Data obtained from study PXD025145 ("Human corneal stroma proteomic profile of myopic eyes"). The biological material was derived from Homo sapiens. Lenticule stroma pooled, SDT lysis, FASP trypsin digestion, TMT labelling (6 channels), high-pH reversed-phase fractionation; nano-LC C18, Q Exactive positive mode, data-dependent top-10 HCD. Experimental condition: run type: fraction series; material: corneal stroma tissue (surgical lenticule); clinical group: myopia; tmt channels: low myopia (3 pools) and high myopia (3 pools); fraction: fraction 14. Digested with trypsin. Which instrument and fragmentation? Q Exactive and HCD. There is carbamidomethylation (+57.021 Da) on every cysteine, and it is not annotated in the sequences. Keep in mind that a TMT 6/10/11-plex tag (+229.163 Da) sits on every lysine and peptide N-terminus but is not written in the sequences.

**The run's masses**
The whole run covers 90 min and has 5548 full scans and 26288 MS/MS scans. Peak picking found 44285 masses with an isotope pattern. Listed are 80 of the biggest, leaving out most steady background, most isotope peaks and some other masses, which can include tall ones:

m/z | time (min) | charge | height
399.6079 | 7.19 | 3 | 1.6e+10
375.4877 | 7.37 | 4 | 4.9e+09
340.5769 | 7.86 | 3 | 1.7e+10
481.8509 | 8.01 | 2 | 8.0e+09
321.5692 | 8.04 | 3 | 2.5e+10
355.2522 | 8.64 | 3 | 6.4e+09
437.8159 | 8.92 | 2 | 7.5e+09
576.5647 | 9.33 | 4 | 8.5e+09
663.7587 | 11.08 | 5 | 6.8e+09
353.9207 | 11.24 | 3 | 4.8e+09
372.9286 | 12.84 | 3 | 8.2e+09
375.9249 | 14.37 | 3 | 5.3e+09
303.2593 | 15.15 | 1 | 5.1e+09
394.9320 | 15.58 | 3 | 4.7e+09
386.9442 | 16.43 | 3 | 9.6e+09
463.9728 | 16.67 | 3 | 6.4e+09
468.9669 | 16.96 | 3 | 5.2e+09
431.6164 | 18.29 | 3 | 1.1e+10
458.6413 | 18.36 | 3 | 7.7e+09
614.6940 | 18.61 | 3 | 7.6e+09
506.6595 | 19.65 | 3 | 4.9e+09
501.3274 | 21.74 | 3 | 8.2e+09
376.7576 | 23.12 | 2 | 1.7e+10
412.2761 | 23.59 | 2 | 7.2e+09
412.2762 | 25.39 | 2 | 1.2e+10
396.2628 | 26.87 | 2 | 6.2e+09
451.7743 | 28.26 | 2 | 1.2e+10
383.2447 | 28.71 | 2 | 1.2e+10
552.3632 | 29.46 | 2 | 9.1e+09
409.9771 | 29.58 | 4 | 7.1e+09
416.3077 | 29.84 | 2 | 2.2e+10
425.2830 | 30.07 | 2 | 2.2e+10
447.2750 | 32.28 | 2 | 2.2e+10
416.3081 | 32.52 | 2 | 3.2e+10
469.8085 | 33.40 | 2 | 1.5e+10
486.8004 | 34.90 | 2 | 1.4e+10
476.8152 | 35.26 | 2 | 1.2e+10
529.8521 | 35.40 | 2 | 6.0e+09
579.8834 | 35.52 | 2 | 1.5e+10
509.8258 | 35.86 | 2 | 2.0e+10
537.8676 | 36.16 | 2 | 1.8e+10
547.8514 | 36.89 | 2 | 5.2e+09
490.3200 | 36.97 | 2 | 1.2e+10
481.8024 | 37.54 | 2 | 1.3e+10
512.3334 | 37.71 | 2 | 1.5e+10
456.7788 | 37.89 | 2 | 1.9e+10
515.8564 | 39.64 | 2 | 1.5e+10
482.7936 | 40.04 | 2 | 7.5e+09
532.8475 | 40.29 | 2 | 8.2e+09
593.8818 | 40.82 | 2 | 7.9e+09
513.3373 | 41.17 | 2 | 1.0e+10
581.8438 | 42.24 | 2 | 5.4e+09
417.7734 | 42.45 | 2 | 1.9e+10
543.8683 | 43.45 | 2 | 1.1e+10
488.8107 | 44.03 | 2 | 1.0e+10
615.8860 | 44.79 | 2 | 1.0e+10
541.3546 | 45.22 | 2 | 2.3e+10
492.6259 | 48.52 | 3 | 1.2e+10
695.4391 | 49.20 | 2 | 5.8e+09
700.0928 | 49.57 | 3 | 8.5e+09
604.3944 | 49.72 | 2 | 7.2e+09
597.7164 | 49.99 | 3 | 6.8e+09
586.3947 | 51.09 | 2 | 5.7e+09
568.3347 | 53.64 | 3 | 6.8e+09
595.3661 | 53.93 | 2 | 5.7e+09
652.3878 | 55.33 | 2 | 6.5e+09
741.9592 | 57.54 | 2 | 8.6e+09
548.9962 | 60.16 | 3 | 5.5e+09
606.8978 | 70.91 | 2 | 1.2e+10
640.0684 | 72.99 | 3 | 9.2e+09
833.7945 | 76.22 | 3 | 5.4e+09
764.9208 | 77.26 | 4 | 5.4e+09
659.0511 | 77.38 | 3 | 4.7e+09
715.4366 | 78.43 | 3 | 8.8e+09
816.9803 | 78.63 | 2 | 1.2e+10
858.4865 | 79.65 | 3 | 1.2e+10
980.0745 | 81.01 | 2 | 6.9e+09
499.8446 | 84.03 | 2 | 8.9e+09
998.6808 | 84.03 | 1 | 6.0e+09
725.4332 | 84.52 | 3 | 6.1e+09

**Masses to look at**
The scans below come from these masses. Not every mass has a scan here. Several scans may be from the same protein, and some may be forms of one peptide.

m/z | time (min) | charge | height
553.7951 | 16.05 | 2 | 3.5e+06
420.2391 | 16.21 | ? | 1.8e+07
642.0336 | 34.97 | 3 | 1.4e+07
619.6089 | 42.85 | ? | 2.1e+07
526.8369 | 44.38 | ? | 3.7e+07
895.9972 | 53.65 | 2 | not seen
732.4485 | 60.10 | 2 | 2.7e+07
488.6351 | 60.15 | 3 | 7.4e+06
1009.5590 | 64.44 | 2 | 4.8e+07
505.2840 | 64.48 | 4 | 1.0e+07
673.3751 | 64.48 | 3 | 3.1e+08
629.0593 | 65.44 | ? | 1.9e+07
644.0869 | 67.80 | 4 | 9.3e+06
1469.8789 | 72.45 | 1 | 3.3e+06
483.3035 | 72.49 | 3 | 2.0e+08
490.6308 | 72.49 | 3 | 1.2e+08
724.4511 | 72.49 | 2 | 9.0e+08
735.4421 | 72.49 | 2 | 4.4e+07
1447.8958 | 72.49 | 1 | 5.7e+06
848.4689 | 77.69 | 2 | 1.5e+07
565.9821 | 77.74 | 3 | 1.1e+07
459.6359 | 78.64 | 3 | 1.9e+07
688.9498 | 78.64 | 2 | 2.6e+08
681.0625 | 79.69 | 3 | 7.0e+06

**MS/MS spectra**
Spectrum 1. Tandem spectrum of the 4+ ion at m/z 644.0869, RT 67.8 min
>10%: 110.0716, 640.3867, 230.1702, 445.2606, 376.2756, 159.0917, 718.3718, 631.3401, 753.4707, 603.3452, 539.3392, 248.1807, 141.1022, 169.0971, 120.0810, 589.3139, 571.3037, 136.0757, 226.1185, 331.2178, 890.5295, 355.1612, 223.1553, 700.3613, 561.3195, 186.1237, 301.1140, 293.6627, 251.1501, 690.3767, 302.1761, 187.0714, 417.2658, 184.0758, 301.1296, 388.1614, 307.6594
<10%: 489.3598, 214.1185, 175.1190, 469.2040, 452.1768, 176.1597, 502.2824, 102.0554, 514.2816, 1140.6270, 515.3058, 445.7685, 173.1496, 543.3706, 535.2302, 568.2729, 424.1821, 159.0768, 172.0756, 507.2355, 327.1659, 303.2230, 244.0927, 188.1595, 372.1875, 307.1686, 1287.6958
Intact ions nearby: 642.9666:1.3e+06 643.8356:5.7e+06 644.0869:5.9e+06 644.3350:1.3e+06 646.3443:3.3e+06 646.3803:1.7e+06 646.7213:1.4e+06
Peak labels:
| m/z | ion |
|---|---|
| 102.0554 | imm E |
| 110.0716 | imm H |
| 120.0810 | imm F |
| 136.0757 | imm Y |
| 141.1022 | PA-28 internal |
| 159.0768 | GE-28 internal |
| 159.0917 | imm W |
| 169.0971 | PA internal |
| 186.1237 | NV-28 internal |
| 187.0714 | GE internal |
| 214.1185 | NV internal |
| 223.1553 | HI-28 internal |
| 226.1185 | PAG internal |
| 230.1702 | intact tag |
| 244.0927 | EN internal |
| 251.1501 | HI internal |
| 301.1140 | GEN internal |
| 301.1296 | NW internal |
| 303.2230 | a1 |
| 331.2178 | b1 |
| 355.1612 | PAGE internal |
| 376.2756 | y1 |
| 388.1614 | NWS internal |
| 417.2658 | a2 |
| 445.2606 | b2 |
| 445.7685 | y5^2 |
| 469.2040 | PAGEN internal |
| 535.2302 | FSYH internal |
| 539.3392 | y2 |
| 568.2729 | PAGENV internal |
| 603.3452 | a3 |
| 631.3401 | b3 |
| 640.3867 | y3 |
| 690.3767 | a4 |
| 700.3613 | b4-18 |
| 718.3718 | b4 |
| 753.4707 | y4 |
| 890.5295 | y5 |
| 1140.6270 | y7 |
| 1287.6958 | y8 |
Match: TNWSPAGENVFSYHITYK as its M+1 isotope - 98%

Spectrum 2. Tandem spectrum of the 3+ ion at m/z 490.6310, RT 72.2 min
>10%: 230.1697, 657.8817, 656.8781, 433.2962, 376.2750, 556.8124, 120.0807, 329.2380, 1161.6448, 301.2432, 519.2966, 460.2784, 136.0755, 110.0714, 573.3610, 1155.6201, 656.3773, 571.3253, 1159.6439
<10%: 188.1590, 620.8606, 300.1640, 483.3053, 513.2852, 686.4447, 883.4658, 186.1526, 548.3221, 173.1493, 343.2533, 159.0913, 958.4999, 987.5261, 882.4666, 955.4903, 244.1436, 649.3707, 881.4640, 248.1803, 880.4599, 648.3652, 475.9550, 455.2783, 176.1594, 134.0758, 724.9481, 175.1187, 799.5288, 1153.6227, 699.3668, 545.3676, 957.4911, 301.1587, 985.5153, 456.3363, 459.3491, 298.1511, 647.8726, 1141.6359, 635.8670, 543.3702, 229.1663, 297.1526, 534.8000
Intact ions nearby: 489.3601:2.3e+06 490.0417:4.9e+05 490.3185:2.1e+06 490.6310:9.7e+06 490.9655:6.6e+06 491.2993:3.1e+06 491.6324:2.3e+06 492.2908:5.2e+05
Peak labels:
| m/z | ion |
|---|---|
| 230.1697 | intact tag |
| 301.2432 | a1 |
| 329.2380 | b1 |
| 376.2750 | y1 |
| 433.2962 | y2 |
| 460.2784 | b2 |
| 545.3676 | a3 |
| 571.3253 | y8^2 |
| 573.3610 | b3 |
| 686.4447 | b4 |
| 799.5288 | b5 |
| 1141.6359 | y8 |
Match: VMILITDGK, carrying a sodium ion in place of a proton (+21.982 Da) at an undetermined site - 90%

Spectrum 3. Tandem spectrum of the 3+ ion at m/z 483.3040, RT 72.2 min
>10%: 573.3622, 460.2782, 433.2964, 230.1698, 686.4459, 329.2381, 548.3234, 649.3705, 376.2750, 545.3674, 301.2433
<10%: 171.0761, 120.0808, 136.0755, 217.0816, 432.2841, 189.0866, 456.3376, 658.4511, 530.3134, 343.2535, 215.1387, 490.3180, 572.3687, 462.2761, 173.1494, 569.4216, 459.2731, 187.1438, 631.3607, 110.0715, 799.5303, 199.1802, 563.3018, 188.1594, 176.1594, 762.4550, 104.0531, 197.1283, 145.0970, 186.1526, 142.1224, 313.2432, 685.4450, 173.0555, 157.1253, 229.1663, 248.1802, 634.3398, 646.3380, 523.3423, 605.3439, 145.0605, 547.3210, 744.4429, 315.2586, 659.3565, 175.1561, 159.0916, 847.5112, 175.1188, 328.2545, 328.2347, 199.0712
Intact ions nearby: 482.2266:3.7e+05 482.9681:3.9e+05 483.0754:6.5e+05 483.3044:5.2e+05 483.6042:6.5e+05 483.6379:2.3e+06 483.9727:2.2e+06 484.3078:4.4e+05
Relative to scan 2, this peptide measures about 21.98 Da lighter. Recurring here: that scan's b1, b2, b3, b4, b5, y1 and y2.
Peak labels:
| m/z | ion |
|---|---|
| 104.0531 | imm M |
| 145.0605 | DG-28 internal |
| 173.0555 | DG internal |
| 187.1438 | IT-28 internal |
| 189.0866 | TD-28 internal |
| 197.1283 | IT-18 internal |
| 199.0712 | TD-18 internal |
| 215.1387 | IT internal |
| 217.0816 | TD internal |
| 230.1698 | intact tag |
| 301.2433 | a1 |
| 329.2381 | b1 |
| 376.2750 | y1 |
| 432.2841 | a2 |
| 433.2964 | y2 |
| 460.2782 | b2 |
| 530.3134 | y3-18 |
| 545.3674 | a3 |
| 548.3234 | y3 |
| 573.3622 | b3 |
| 631.3607 | y4-18 |
| 649.3705 | y4 |
| 658.4511 | a4 |
| 686.4459 | b4 |
| 744.4429 | y5-18 |
| 762.4550 | y5 |
| 799.5303 | b5 |
Match: VMILITDGK - 99%

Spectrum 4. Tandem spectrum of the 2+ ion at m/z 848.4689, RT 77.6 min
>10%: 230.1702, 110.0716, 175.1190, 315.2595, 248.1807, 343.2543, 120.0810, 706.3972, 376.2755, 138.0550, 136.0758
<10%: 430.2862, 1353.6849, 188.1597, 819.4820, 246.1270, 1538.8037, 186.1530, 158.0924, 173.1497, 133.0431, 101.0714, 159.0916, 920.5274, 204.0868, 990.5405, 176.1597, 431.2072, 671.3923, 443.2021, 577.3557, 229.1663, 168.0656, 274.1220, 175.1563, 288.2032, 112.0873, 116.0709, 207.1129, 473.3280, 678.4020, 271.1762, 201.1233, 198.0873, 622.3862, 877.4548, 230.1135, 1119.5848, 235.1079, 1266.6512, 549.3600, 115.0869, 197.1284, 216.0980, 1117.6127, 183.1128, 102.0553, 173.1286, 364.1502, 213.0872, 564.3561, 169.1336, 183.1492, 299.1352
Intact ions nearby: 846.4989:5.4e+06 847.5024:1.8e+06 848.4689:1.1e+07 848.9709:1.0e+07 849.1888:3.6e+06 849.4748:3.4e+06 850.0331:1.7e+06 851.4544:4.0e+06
Peak labels:
| m/z | ion |
|---|---|
| 101.0714 | imm Q |
| 102.0553 | imm E |
| 112.0873 | imm R-17 |
| 120.0810 | imm F |
| 133.0431 | imm C(cam) |
| 158.0924 | y1-17 |
| 175.1190 | y1 |
| 230.1702 | intact tag |
| 271.1762 | y2-17 |
| 288.2032 | y2 |
| 315.2595 | a1 |
| 343.2543 | b1 |
| 364.1502 | SFE internal |
| 430.2862 | b2 |
| 431.2072 | y3-17 |
| 549.3600 | a3 |
| 577.3557 | b3 |
| 678.4020 | a4 |
| 706.3972 | b4 |
| 819.4820 | b5 |
| 877.4548 | y7 |
| 920.5274 | b6 |
| 990.5405 | y8 |
| 1117.6127 | b8-18 |
| 1119.5848 | y9 |
| 1266.6512 | y10 |
| 1353.6849 | y11 |
Match: ISFELTQSICLR - 99%

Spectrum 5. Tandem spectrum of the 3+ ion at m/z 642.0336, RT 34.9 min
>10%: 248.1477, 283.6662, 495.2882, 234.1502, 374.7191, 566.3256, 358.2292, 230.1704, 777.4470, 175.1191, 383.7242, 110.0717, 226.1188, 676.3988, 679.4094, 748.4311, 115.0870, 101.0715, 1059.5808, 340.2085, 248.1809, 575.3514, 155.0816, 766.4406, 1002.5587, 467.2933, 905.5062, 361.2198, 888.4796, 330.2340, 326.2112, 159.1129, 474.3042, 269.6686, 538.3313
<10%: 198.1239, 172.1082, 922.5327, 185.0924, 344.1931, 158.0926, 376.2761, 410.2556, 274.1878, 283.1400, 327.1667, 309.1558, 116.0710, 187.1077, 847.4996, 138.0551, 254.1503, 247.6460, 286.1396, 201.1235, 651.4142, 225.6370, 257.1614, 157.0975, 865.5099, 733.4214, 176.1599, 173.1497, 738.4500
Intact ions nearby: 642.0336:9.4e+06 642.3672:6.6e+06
Peak labels:
| m/z | ion |
|---|---|
| 101.0715 | imm Q |
| 110.0717 | imm H |
| 155.0816 | GP internal |
| 157.0975 | VG internal |
| 158.0926 | y1-17 |
| 159.1129 | SV-28 internal |
| 172.1082 | y3-18^2 |
| 175.1191 | y1 |
| 187.1077 | SV internal |
| 198.1239 | PQ-28 internal |
| 201.1235 | LS internal |
| 226.1188 | PQ internal |
| 230.1704 | intact tag |
| 248.1477 | b2^2 |
| 254.1503 | VGP internal |
| 257.1614 | y2-17 |
| 274.1878 | y2 |
| 283.1400 | GPQ internal |
| 283.6662 | b3^2 |
| 309.1558 | PQT-18 internal |
| 327.1667 | PQT internal |
| 330.2340 | a1 |
| 340.2085 | b4^2 |
| 344.1931 | y3-17 |
| 358.2292 | b1 |
| 361.2198 | y3 |
| 374.7191 | b5-18^2 |
| 383.7242 | b5^2 |
| 467.2933 | a2 |
| 474.3042 | y4 |
| 495.2882 | b2 |
| 538.3313 | a3 |
| 566.3256 | b3 |
| 575.3514 | y5 |
| 651.4142 | a4 |
| 676.3988 | y6 |
| 679.4094 | b4 |
| 738.4500 | a5 |
| 748.4311 | b5-18 |
| 766.4406 | b5 |
| 777.4470 | y7 |
| 847.4996 | b6-18 |
| 865.5099 | b6 |
| 888.4796 | y8-17 |
| 905.5062 | y8 |
| 922.5327 | b7 |
| 1002.5587 | y9 |
| 1059.5808 | y10 |
Match: QHALSVGPQTTTLSVR - 99%

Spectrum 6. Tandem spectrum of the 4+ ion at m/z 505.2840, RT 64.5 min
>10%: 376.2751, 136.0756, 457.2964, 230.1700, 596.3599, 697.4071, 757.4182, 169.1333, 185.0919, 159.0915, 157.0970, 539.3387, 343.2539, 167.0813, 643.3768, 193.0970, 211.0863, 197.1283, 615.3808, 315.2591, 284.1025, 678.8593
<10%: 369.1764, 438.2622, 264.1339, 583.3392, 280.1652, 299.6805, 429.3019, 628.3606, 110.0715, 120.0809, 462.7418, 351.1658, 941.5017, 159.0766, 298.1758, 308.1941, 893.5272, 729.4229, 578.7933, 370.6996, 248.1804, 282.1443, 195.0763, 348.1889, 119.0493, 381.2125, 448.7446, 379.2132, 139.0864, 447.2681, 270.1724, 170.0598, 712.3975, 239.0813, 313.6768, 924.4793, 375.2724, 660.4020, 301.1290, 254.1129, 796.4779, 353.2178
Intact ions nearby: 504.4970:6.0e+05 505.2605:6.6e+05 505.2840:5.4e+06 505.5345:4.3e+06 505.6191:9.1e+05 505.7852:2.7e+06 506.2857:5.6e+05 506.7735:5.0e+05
Peak labels:
| m/z | ion |
|---|---|
| 136.0756 | imm Y |
| 157.0970 | PS-28 internal |
| 159.0766 | TG internal |
| 159.0915 | imm W |
| 167.0813 | PS-18 internal |
| 169.1333 | PV-28 internal |
| 185.0919 | PS internal |
| 197.1283 | PV internal |
| 230.1700 | intact tag |
| 264.1339 | PSP-18 internal |
| 270.1724 | y2^2 |
| 280.1652 | PVT-18 internal |
| 282.1443 | PSP internal |
| 298.1758 | PVT internal |
| 301.1290 | NW internal |
| 315.2591 | a1 |
| 343.2539 | b1 |
| 369.1764 | PSPS internal |
| 376.2751 | y1 |
| 381.2125 | PSPV internal |
| 429.3019 | a2 |
| 438.2622 | y6-18^2 |
| 447.2681 | y6^2 |
| 457.2964 | b2 |
| 539.3387 | y2 |
| 596.3599 | y3 |
| 615.3808 | a3 |
| 643.3768 | b3 |
| 697.4071 | y4 |
| 729.4229 | a4 |
| 757.4182 | b4 |
| 796.4779 | y5 |
| 893.5272 | y6 |
| 924.4793 | b6-17 |
| 941.5017 | b6 |
Match: LNWNPSPSPVTGYK - 99%

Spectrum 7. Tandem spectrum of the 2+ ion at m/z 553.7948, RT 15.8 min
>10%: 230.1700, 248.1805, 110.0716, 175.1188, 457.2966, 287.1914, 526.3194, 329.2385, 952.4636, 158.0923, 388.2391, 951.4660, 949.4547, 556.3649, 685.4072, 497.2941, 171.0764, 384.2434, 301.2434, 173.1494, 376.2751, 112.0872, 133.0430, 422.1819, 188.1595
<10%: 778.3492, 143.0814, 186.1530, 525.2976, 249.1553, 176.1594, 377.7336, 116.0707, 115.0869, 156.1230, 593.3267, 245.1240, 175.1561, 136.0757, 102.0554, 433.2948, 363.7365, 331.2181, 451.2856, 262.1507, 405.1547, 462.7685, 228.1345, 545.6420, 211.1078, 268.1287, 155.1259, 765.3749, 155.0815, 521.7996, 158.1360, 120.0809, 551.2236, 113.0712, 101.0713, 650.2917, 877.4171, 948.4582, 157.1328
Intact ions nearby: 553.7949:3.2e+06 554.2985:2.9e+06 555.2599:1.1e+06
Peak labels:
| m/z | ion |
|---|---|
| 101.0713 | imm Q |
| 102.0554 | imm E |
| 112.0872 | imm R-17 |
| 133.0430 | imm C(cam) |
| 158.0923 | y1-17 |
| 175.1188 | y1 |
| 230.1700 | intact tag |
| 245.1240 | y2-17 |
| 262.1507 | y2 |
| 301.2434 | a1 |
| 329.2385 | b1 |
| 405.1547 | y3-17 |
| 422.1819 | y3 |
| 457.2966 | b2 |
| 551.2236 | y4 |
| 556.3649 | b3 |
| 650.2917 | y5 |
| 685.4072 | b4 |
| 778.3492 | y6 |
Match: VQVECSR - 99%

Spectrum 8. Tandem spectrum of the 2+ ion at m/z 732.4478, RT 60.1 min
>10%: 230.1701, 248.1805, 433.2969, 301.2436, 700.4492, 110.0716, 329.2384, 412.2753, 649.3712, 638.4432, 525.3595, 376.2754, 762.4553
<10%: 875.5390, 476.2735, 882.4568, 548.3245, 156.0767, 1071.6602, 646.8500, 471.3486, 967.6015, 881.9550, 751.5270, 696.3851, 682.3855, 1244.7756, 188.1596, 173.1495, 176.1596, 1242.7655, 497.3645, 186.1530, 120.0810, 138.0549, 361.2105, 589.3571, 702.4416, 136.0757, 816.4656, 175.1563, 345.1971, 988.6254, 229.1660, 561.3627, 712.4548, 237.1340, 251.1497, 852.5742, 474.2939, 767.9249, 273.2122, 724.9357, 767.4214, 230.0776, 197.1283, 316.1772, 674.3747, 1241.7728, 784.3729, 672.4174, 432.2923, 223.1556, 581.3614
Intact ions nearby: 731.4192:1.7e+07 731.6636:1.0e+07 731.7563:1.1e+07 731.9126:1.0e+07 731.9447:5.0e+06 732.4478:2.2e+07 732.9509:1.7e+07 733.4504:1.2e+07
Against scan 3, the neutral mass is about 15.99 Da heavier. Shared peaks include scan 3's b1, y1, y2, y3, y4 and y5. Moved by the same mass: scan 3's b2 to 476.2735, b3 to 589.3571, b4 to 702.4416.
Peak labels:
| m/z | ion |
|---|---|
| 230.1701 | intact tag |
| 301.2436 | a1 |
| 329.2384 | b1 |
| 376.2754 | y1 |
| 412.2753 | b2-64 |
| 433.2969 | y2 |
| 476.2735 | b2 |
| 525.3595 | b3-64 |
| 548.3245 | y3 |
| 561.3627 | a3 |
| 589.3571 | b3 |
| 638.4432 | b4-64 |
| 649.3712 | y4 |
| 700.4492 | precursor-64^2 |
| 702.4416 | b4 |
| 751.5270 | b5-64 |
| 762.4553 | y5 |
| 852.5742 | b6-64 |
| 875.5390 | y6 |
| 967.6015 | b7-64 |
| 988.6254 | y7 |
| 1071.6602 | y8-64 |
Match: VM(+15.99)ILITDGK - 99%

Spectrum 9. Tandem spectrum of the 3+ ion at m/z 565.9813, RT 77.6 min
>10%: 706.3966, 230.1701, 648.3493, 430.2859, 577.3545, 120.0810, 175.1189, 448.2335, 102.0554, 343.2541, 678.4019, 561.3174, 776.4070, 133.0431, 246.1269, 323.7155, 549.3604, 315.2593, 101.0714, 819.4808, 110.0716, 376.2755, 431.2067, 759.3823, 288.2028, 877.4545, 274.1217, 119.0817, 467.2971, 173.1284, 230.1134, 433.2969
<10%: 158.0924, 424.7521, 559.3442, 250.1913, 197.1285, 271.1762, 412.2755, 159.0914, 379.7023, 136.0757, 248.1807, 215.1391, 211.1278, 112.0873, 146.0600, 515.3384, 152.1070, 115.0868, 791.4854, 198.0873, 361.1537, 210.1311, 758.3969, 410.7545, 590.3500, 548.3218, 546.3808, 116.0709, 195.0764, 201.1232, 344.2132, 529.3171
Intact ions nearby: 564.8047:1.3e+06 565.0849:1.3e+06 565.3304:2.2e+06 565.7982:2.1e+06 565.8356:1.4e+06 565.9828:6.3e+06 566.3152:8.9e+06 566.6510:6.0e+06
The same neutral mass as scan 4, at another charge and at about the same time. Shared peaks include scan 4's b1, b2, b3, b4, b5, y1, y2 and y7.
Peak labels:
| m/z | ion |
|---|---|
| 101.0714 | imm Q |
| 102.0554 | imm E |
| 112.0873 | imm R-17 |
| 120.0810 | imm F |
| 133.0431 | imm C(cam) |
| 158.0924 | y1-17 |
| 173.1284 | SI-28 internal |
| 175.1189 | y1 |
| 197.1285 | LT-18 internal |
| 201.1232 | SI internal |
| 215.1391 | LT internal |
| 230.1134 | TQ internal |
| 230.1701 | intact tag |
| 246.1269 | IC-28 internal |
| 271.1762 | y2-17 |
| 274.1217 | IC internal |
| 288.2028 | y2 |
| 315.2593 | a1 |
| 343.2541 | b1 |
| 361.1537 | SIC internal |
| 379.7023 | y6-18^2 |
| 412.2755 | b2-18 |
| 430.2859 | b2 |
| 431.2067 | y3-17 |
| 448.2335 | y3 |
| 549.3604 | a3 |
| 559.3442 | b3-18 |
| 561.3174 | y4 |
| 577.3545 | b3 |
| 648.3493 | y5 |
| 678.4019 | a4 |
| 706.3966 | b4 |
| 758.3969 | y6-18 |
| 759.3823 | y6-17 |
| 776.4070 | y6 |
| 791.4854 | a5 |
| 819.4808 | b5 |
| 877.4545 | y7 |
Match: ISFELTQSICLR - 99%

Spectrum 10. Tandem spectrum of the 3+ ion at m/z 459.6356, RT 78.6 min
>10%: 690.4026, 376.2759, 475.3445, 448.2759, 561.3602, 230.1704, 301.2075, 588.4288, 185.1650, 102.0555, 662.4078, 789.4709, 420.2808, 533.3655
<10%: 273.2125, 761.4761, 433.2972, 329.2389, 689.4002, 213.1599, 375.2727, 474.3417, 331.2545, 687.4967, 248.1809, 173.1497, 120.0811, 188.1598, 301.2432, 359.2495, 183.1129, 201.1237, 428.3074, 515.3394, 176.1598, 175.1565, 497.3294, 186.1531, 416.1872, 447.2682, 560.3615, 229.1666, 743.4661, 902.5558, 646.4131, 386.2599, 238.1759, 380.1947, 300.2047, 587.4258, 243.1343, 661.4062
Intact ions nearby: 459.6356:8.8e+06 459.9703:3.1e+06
Peak labels:
| m/z | ion |
|---|---|
| 102.0555 | imm E |
| 120.0811 | imm F |
| 185.1650 | VL-28 internal |
| 213.1599 | VL internal |
| 230.1704 | intact tag |
| 238.1759 | y2^2 |
| 243.1343 | LE internal |
| 273.2125 | a1 |
| 301.2075 | b1 |
| 359.2495 | y1-17 |
| 376.2759 | y1 |
| 420.2808 | a2 |
| 448.2759 | b2 |
| 475.3445 | y2 |
| 533.3655 | a3 |
| 561.3602 | b3 |
| 588.4288 | y3 |
| 662.4078 | a4 |
| 687.4967 | y4 |
| 690.4026 | b4 |
| 761.4761 | a5 |
| 789.4709 | b5 |
| 902.5558 | b6 |
Match: AFLEVLVK - 99%

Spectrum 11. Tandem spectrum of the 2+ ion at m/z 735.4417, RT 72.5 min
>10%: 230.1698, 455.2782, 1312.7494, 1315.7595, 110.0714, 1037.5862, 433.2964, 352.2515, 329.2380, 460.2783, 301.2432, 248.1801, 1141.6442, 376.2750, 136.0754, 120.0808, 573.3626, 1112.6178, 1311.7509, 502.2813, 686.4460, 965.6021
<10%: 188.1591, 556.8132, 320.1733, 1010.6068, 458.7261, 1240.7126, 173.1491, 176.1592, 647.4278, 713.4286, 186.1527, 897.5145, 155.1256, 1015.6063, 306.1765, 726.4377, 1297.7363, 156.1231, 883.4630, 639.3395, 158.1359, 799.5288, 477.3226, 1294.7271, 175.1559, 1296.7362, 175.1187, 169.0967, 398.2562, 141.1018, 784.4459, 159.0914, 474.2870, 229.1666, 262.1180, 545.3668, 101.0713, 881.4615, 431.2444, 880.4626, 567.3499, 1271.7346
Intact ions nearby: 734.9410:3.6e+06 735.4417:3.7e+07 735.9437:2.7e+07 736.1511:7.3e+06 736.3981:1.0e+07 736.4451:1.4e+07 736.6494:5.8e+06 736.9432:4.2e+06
Same neutral mass as scan 2, at another charge and at about the same time. Recurring here: scan 2's b1, b2, b3, b4, b5, y1, y2 and y8.
Peak labels:
| m/z | ion |
|---|---|
| 230.1698 | intact tag |
| 301.2432 | a1 |
| 329.2380 | b1 |
| 376.2750 | y1 |
| 433.2964 | y2 |
| 460.2783 | b2 |
| 545.3668 | a3 |
| 573.3626 | b3 |
| 686.4460 | b4 |
| 726.4377 | precursor-18^2 |
| 799.5288 | b5 |
| 897.5145 | y6 |
| 1010.6068 | y7 |
| 1037.5862 | b7 |
| 1141.6442 | y8 |
Match: VMILITDGK with a sodium ion in place of a proton (+21.982 Da) (unlocalised) - 90%

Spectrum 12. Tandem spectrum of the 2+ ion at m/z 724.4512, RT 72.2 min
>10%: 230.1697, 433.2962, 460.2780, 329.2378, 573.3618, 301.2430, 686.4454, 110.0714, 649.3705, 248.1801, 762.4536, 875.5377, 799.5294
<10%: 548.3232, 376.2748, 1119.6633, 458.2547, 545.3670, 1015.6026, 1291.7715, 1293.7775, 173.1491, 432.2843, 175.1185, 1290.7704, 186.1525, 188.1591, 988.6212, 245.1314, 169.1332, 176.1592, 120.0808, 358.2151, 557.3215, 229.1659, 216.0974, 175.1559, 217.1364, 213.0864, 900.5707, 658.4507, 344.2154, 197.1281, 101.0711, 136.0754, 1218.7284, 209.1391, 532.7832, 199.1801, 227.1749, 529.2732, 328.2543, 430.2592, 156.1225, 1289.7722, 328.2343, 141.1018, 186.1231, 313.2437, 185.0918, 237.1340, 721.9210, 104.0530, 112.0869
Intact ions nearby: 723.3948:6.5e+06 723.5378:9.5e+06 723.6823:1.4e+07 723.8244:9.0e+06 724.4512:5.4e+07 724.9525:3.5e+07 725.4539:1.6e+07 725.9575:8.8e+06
The same neutral mass as scan 3, in a different charge state and at about the same time. The peaks in common include that scan's b3, b4, b5, y1, y2, y3, y4 and y5.
Peak labels:
| m/z | ion |
|---|---|
| 104.0530 | imm M |
| 199.1801 | IL-28 internal |
| 217.1364 | MI-28 internal |
| 227.1749 | IL internal |
| 230.1697 | intact tag |
| 245.1314 | MI internal |
| 301.2430 | a1 |
| 329.2378 | b1 |
| 358.2151 | MIL internal |
| 376.2748 | y1 |
| 432.2843 | a2 |
| 433.2962 | y2 |
| 460.2780 | b2 |
| 545.3670 | a3 |
| 548.3232 | y3 |
| 573.3618 | b3 |
| 649.3705 | y4 |
| 658.4507 | a4 |
| 686.4454 | b4 |
| 762.4536 | y5 |
| 799.5294 | b5 |
| 875.5377 | y6 |
| 900.5707 | b6 |
| 988.6212 | y7 |
| 1015.6026 | b7 |
| 1119.6633 | y8 |
Match: VMILITDGK - 99%

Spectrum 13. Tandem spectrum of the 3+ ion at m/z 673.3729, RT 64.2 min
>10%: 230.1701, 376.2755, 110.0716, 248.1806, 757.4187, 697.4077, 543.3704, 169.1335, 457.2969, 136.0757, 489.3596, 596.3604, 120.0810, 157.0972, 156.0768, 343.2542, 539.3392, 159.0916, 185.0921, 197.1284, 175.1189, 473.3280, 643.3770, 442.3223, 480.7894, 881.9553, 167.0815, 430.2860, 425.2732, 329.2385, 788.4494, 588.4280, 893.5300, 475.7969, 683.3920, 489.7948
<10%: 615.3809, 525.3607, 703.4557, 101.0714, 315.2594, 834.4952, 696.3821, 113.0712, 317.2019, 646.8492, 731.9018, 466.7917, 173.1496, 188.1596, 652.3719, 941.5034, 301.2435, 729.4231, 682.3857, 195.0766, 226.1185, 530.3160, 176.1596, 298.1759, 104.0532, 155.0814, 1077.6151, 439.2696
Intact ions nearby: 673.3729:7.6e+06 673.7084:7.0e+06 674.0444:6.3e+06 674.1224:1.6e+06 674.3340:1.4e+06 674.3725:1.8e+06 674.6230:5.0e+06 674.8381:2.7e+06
The same neutral mass as scan 6, in a different charge state and at about the same time. The peaks in common include that scan's b3, b4, b6, y1, y2, y3, y4 and y6.
Peak labels:
| m/z | ion |
|---|---|
| 136.0757 | imm Y |
| 159.0916 | imm W |
| 230.1701 | intact tag |
| 298.1759 | PVT internal |
| 315.2594 | a1 |
| 343.2542 | b1 |
| 376.2755 | y1 |
| 457.2969 | b2 |
| 539.3392 | y2 |
| 596.3604 | y3 |
| 615.3809 | a3 |
| 643.3770 | b3 |
| 697.4077 | y4 |
| 729.4231 | a4 |
| 757.4187 | b4 |
| 893.5300 | y6 |
| 941.5034 | b6 |
| 1077.6151 | y8 |
Match: LNWNPSPSPVTGYK - 99%

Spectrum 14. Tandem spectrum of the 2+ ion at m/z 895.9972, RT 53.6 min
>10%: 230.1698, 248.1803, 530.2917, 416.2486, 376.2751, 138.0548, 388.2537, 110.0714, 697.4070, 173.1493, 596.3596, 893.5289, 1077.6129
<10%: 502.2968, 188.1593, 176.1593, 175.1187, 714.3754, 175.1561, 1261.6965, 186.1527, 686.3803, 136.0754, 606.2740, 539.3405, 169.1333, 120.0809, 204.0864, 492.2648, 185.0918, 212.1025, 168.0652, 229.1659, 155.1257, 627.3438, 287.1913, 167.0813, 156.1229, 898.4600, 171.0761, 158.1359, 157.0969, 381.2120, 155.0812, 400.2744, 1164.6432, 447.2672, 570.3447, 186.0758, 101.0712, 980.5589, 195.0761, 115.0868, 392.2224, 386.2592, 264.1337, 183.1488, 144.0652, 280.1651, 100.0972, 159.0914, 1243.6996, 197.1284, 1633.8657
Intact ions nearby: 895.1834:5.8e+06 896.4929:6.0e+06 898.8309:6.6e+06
Against scan 13, the neutral mass is about 227.12 Da lighter. Shared peaks include scan 13's y1, y2, y3, y4, y6 and y8. Moved by the same mass: that scan's b4 to 530.2917 (b2 here), b6 to 714.3754 (b4 here).
Peak labels:
| m/z | ion |
|---|---|
| 136.0754 | imm Y |
| 159.0914 | imm W |
| 230.1698 | intact tag |
| 376.2751 | y1 |
| 381.2120 | PSPV internal |
| 388.2537 | a1 |
| 416.2486 | b1 |
| 447.2672 | y6^2 |
| 502.2968 | a2 |
| 530.2917 | b2 |
| 539.3405 | y2 |
| 596.3596 | y3 |
| 627.3438 | b3 |
| 686.3803 | a4 |
| 697.4070 | y4 |
| 714.3754 | b4 |
| 893.5289 | y6 |
| 898.4600 | b6 |
| 980.5589 | y7 |
| 1077.6129 | y8 |
| 1164.6432 | y9 |
| 1261.6965 | y10 |
Match: WNPSPSPVTGYK - 99%

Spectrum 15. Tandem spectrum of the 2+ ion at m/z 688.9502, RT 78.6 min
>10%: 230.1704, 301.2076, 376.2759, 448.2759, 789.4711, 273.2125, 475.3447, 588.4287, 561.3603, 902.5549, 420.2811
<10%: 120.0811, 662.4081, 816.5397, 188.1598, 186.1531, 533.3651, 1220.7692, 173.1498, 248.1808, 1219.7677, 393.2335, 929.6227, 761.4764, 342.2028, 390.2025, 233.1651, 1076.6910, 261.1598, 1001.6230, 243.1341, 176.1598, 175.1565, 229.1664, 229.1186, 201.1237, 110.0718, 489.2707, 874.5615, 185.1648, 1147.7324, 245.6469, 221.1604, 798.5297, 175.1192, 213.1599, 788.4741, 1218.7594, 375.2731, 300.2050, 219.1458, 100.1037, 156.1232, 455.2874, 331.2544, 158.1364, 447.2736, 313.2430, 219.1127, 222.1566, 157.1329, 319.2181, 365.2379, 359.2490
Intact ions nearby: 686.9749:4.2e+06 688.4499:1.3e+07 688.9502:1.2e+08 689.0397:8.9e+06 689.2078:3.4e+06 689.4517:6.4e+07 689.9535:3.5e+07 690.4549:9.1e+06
Same neutral mass as scan 10, at another charge and at about the same time. Recurring here: scan 10's b1, b2, b3, b5, b6, y1, y2 and y3.
Peak labels:
| m/z | ion |
|---|---|
| 120.0811 | imm F |
| 185.1648 | VL-28 internal |
| 201.1237 | EV-28 internal |
| 213.1599 | VL internal |
| 229.1186 | EV internal |
| 230.1704 | intact tag |
| 233.1651 | FL-28 internal |
| 243.1341 | LE internal |
| 261.1598 | FL internal |
| 273.2125 | a1 |
| 301.2076 | b1 |
| 342.2028 | LEV internal |
| 359.2490 | y1-17 |
| 376.2759 | y1 |
| 390.2025 | FLE internal |
| 420.2811 | a2 |
| 448.2759 | b2 |
| 455.2874 | LEVL internal |
| 475.3447 | y2 |
| 489.2707 | FLEV internal |
| 533.3651 | a3 |
| 561.3603 | b3 |
| 588.4287 | y3 |
| 761.4764 | a5 |
| 789.4711 | b5 |
| 798.5297 | y5-18 |
| 816.5397 | y5 |
| 874.5615 | a6 |
| 902.5549 | b6 |
| 929.6227 | y6 |
| 1001.6230 | b7 |
| 1076.6910 | y7 |
Match: AFLEVLVK - 99%

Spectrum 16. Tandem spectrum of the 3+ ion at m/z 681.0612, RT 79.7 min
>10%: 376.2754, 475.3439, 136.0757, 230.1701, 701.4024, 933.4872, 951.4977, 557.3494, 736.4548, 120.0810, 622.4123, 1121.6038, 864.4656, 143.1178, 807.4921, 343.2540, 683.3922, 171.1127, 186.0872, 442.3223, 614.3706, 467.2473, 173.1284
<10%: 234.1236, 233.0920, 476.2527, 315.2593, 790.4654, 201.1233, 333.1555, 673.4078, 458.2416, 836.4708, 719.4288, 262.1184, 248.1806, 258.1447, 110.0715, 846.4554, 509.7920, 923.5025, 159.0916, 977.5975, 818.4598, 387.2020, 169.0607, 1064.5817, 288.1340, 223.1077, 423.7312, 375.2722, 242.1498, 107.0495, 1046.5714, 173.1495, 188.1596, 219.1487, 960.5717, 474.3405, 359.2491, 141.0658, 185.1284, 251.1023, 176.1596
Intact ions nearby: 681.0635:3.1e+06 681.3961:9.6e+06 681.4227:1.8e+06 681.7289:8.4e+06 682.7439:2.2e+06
Peak labels:
| m/z | ion |
|---|---|
| 120.0810 | imm F |
| 136.0757 | imm Y |
| 143.1178 | IG-28 internal |
| 171.1127 | IG internal |
| 173.1284 | SI-28 internal |
| 185.1284 | IA internal |
| 186.0872 | AN internal |
| 201.1233 | SI internal |
| 223.1077 | SY-28 internal |
| 230.1701 | intact tag |
| 233.0920 | SY-18 internal |
| 234.1236 | NF-28 internal |
| 242.1498 | GIA internal |
| 251.1023 | SY internal |
| 258.1447 | SIG internal |
| 262.1184 | NF internal |
| 315.2593 | a1 |
| 333.1555 | ANF internal |
| 343.2540 | b1 |
| 359.2491 | y1-17 |
| 376.2754 | y1 |
| 442.3223 | b2 |
| 475.3439 | y2 |
| 557.3494 | b3 |
| 614.3706 | b4 |
| 622.4123 | y3 |
| 673.4078 | a5 |
| 683.3922 | b5-18 |
| 701.4024 | b5 |
| 719.4288 | y4-17 |
| 736.4548 | y4 |
| 790.4654 | y5-17 |
| 807.4921 | y5 |
| 836.4708 | a6 |
| 846.4554 | b6-18 |
| 864.4656 | b6 |
| 923.5025 | a7 |
| 933.4872 | b7-18 |
| 951.4977 | b7 |
| 960.5717 | y7-17 |
| 977.5975 | y7 |
| 1046.5714 | b8-18 |
| 1064.5817 | b8 |
| 1121.6038 | b9 |
Match: LVDGSYSIGIANFVK - 99%

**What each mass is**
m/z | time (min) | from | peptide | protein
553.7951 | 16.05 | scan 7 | VQVECSR | COL12A1
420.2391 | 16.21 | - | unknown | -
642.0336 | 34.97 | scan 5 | QHALSVGPQTTTLSVR | COL12A1
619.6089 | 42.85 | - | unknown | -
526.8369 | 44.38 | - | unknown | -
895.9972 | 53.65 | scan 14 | WNPSPSPVTGYK | COL12A1
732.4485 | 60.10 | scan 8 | VM(+15.99)ILITDGK | COL12A1
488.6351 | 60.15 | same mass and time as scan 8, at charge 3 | VM(+15.99)ILITDGK | COL12A1
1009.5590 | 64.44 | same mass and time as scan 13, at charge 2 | LNWNPSPSPVTGYK | COL12A1
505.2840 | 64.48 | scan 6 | LNWNPSPSPVTGYK | COL12A1
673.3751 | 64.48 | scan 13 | LNWNPSPSPVTGYK | COL12A1
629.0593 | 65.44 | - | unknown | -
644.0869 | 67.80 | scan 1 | TNWSPAGENVFSYHITYK as its M+1 isotope | COL12A1
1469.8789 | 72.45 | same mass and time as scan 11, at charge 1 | VMILITDGK and a sodium ion in place of a proton (+21.982 Da), position not fixed by the fragments | COL12A1
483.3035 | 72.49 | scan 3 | VMILITDGK | COL12A1
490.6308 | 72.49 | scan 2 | VMILITDGK with a sodium ion in place of a proton (+21.982 Da); the site is not settled | COL12A1
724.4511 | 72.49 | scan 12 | VMILITDGK | COL12A1
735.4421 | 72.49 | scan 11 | VMILITDGK + a sodium ion in place of a proton (+21.982 Da) (site open) | COL12A1
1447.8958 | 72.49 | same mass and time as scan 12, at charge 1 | VMILITDGK | COL12A1
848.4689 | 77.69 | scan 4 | ISFELTQSICLR | COL12A1
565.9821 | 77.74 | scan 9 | ISFELTQSICLR | COL12A1
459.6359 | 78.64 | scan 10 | AFLEVLVK | COL12A1
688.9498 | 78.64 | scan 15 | AFLEVLVK | COL12A1
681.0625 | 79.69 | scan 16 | LVDGSYSIGIANFVK | COL12A1

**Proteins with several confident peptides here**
- Scans 1, 2, 3, 4, 5, 6, 7, 8, 9, 10, 11, 12, 13, 14, 15 and 16: 9 peptides of Collagen alpha-1(XII) chain (COL12A1, Q99715). These scans cover residues 352-365, 377-392, 427-433, 444-458, 461-468, 544-552, 608-619 and 650-667 of its 3063 residues.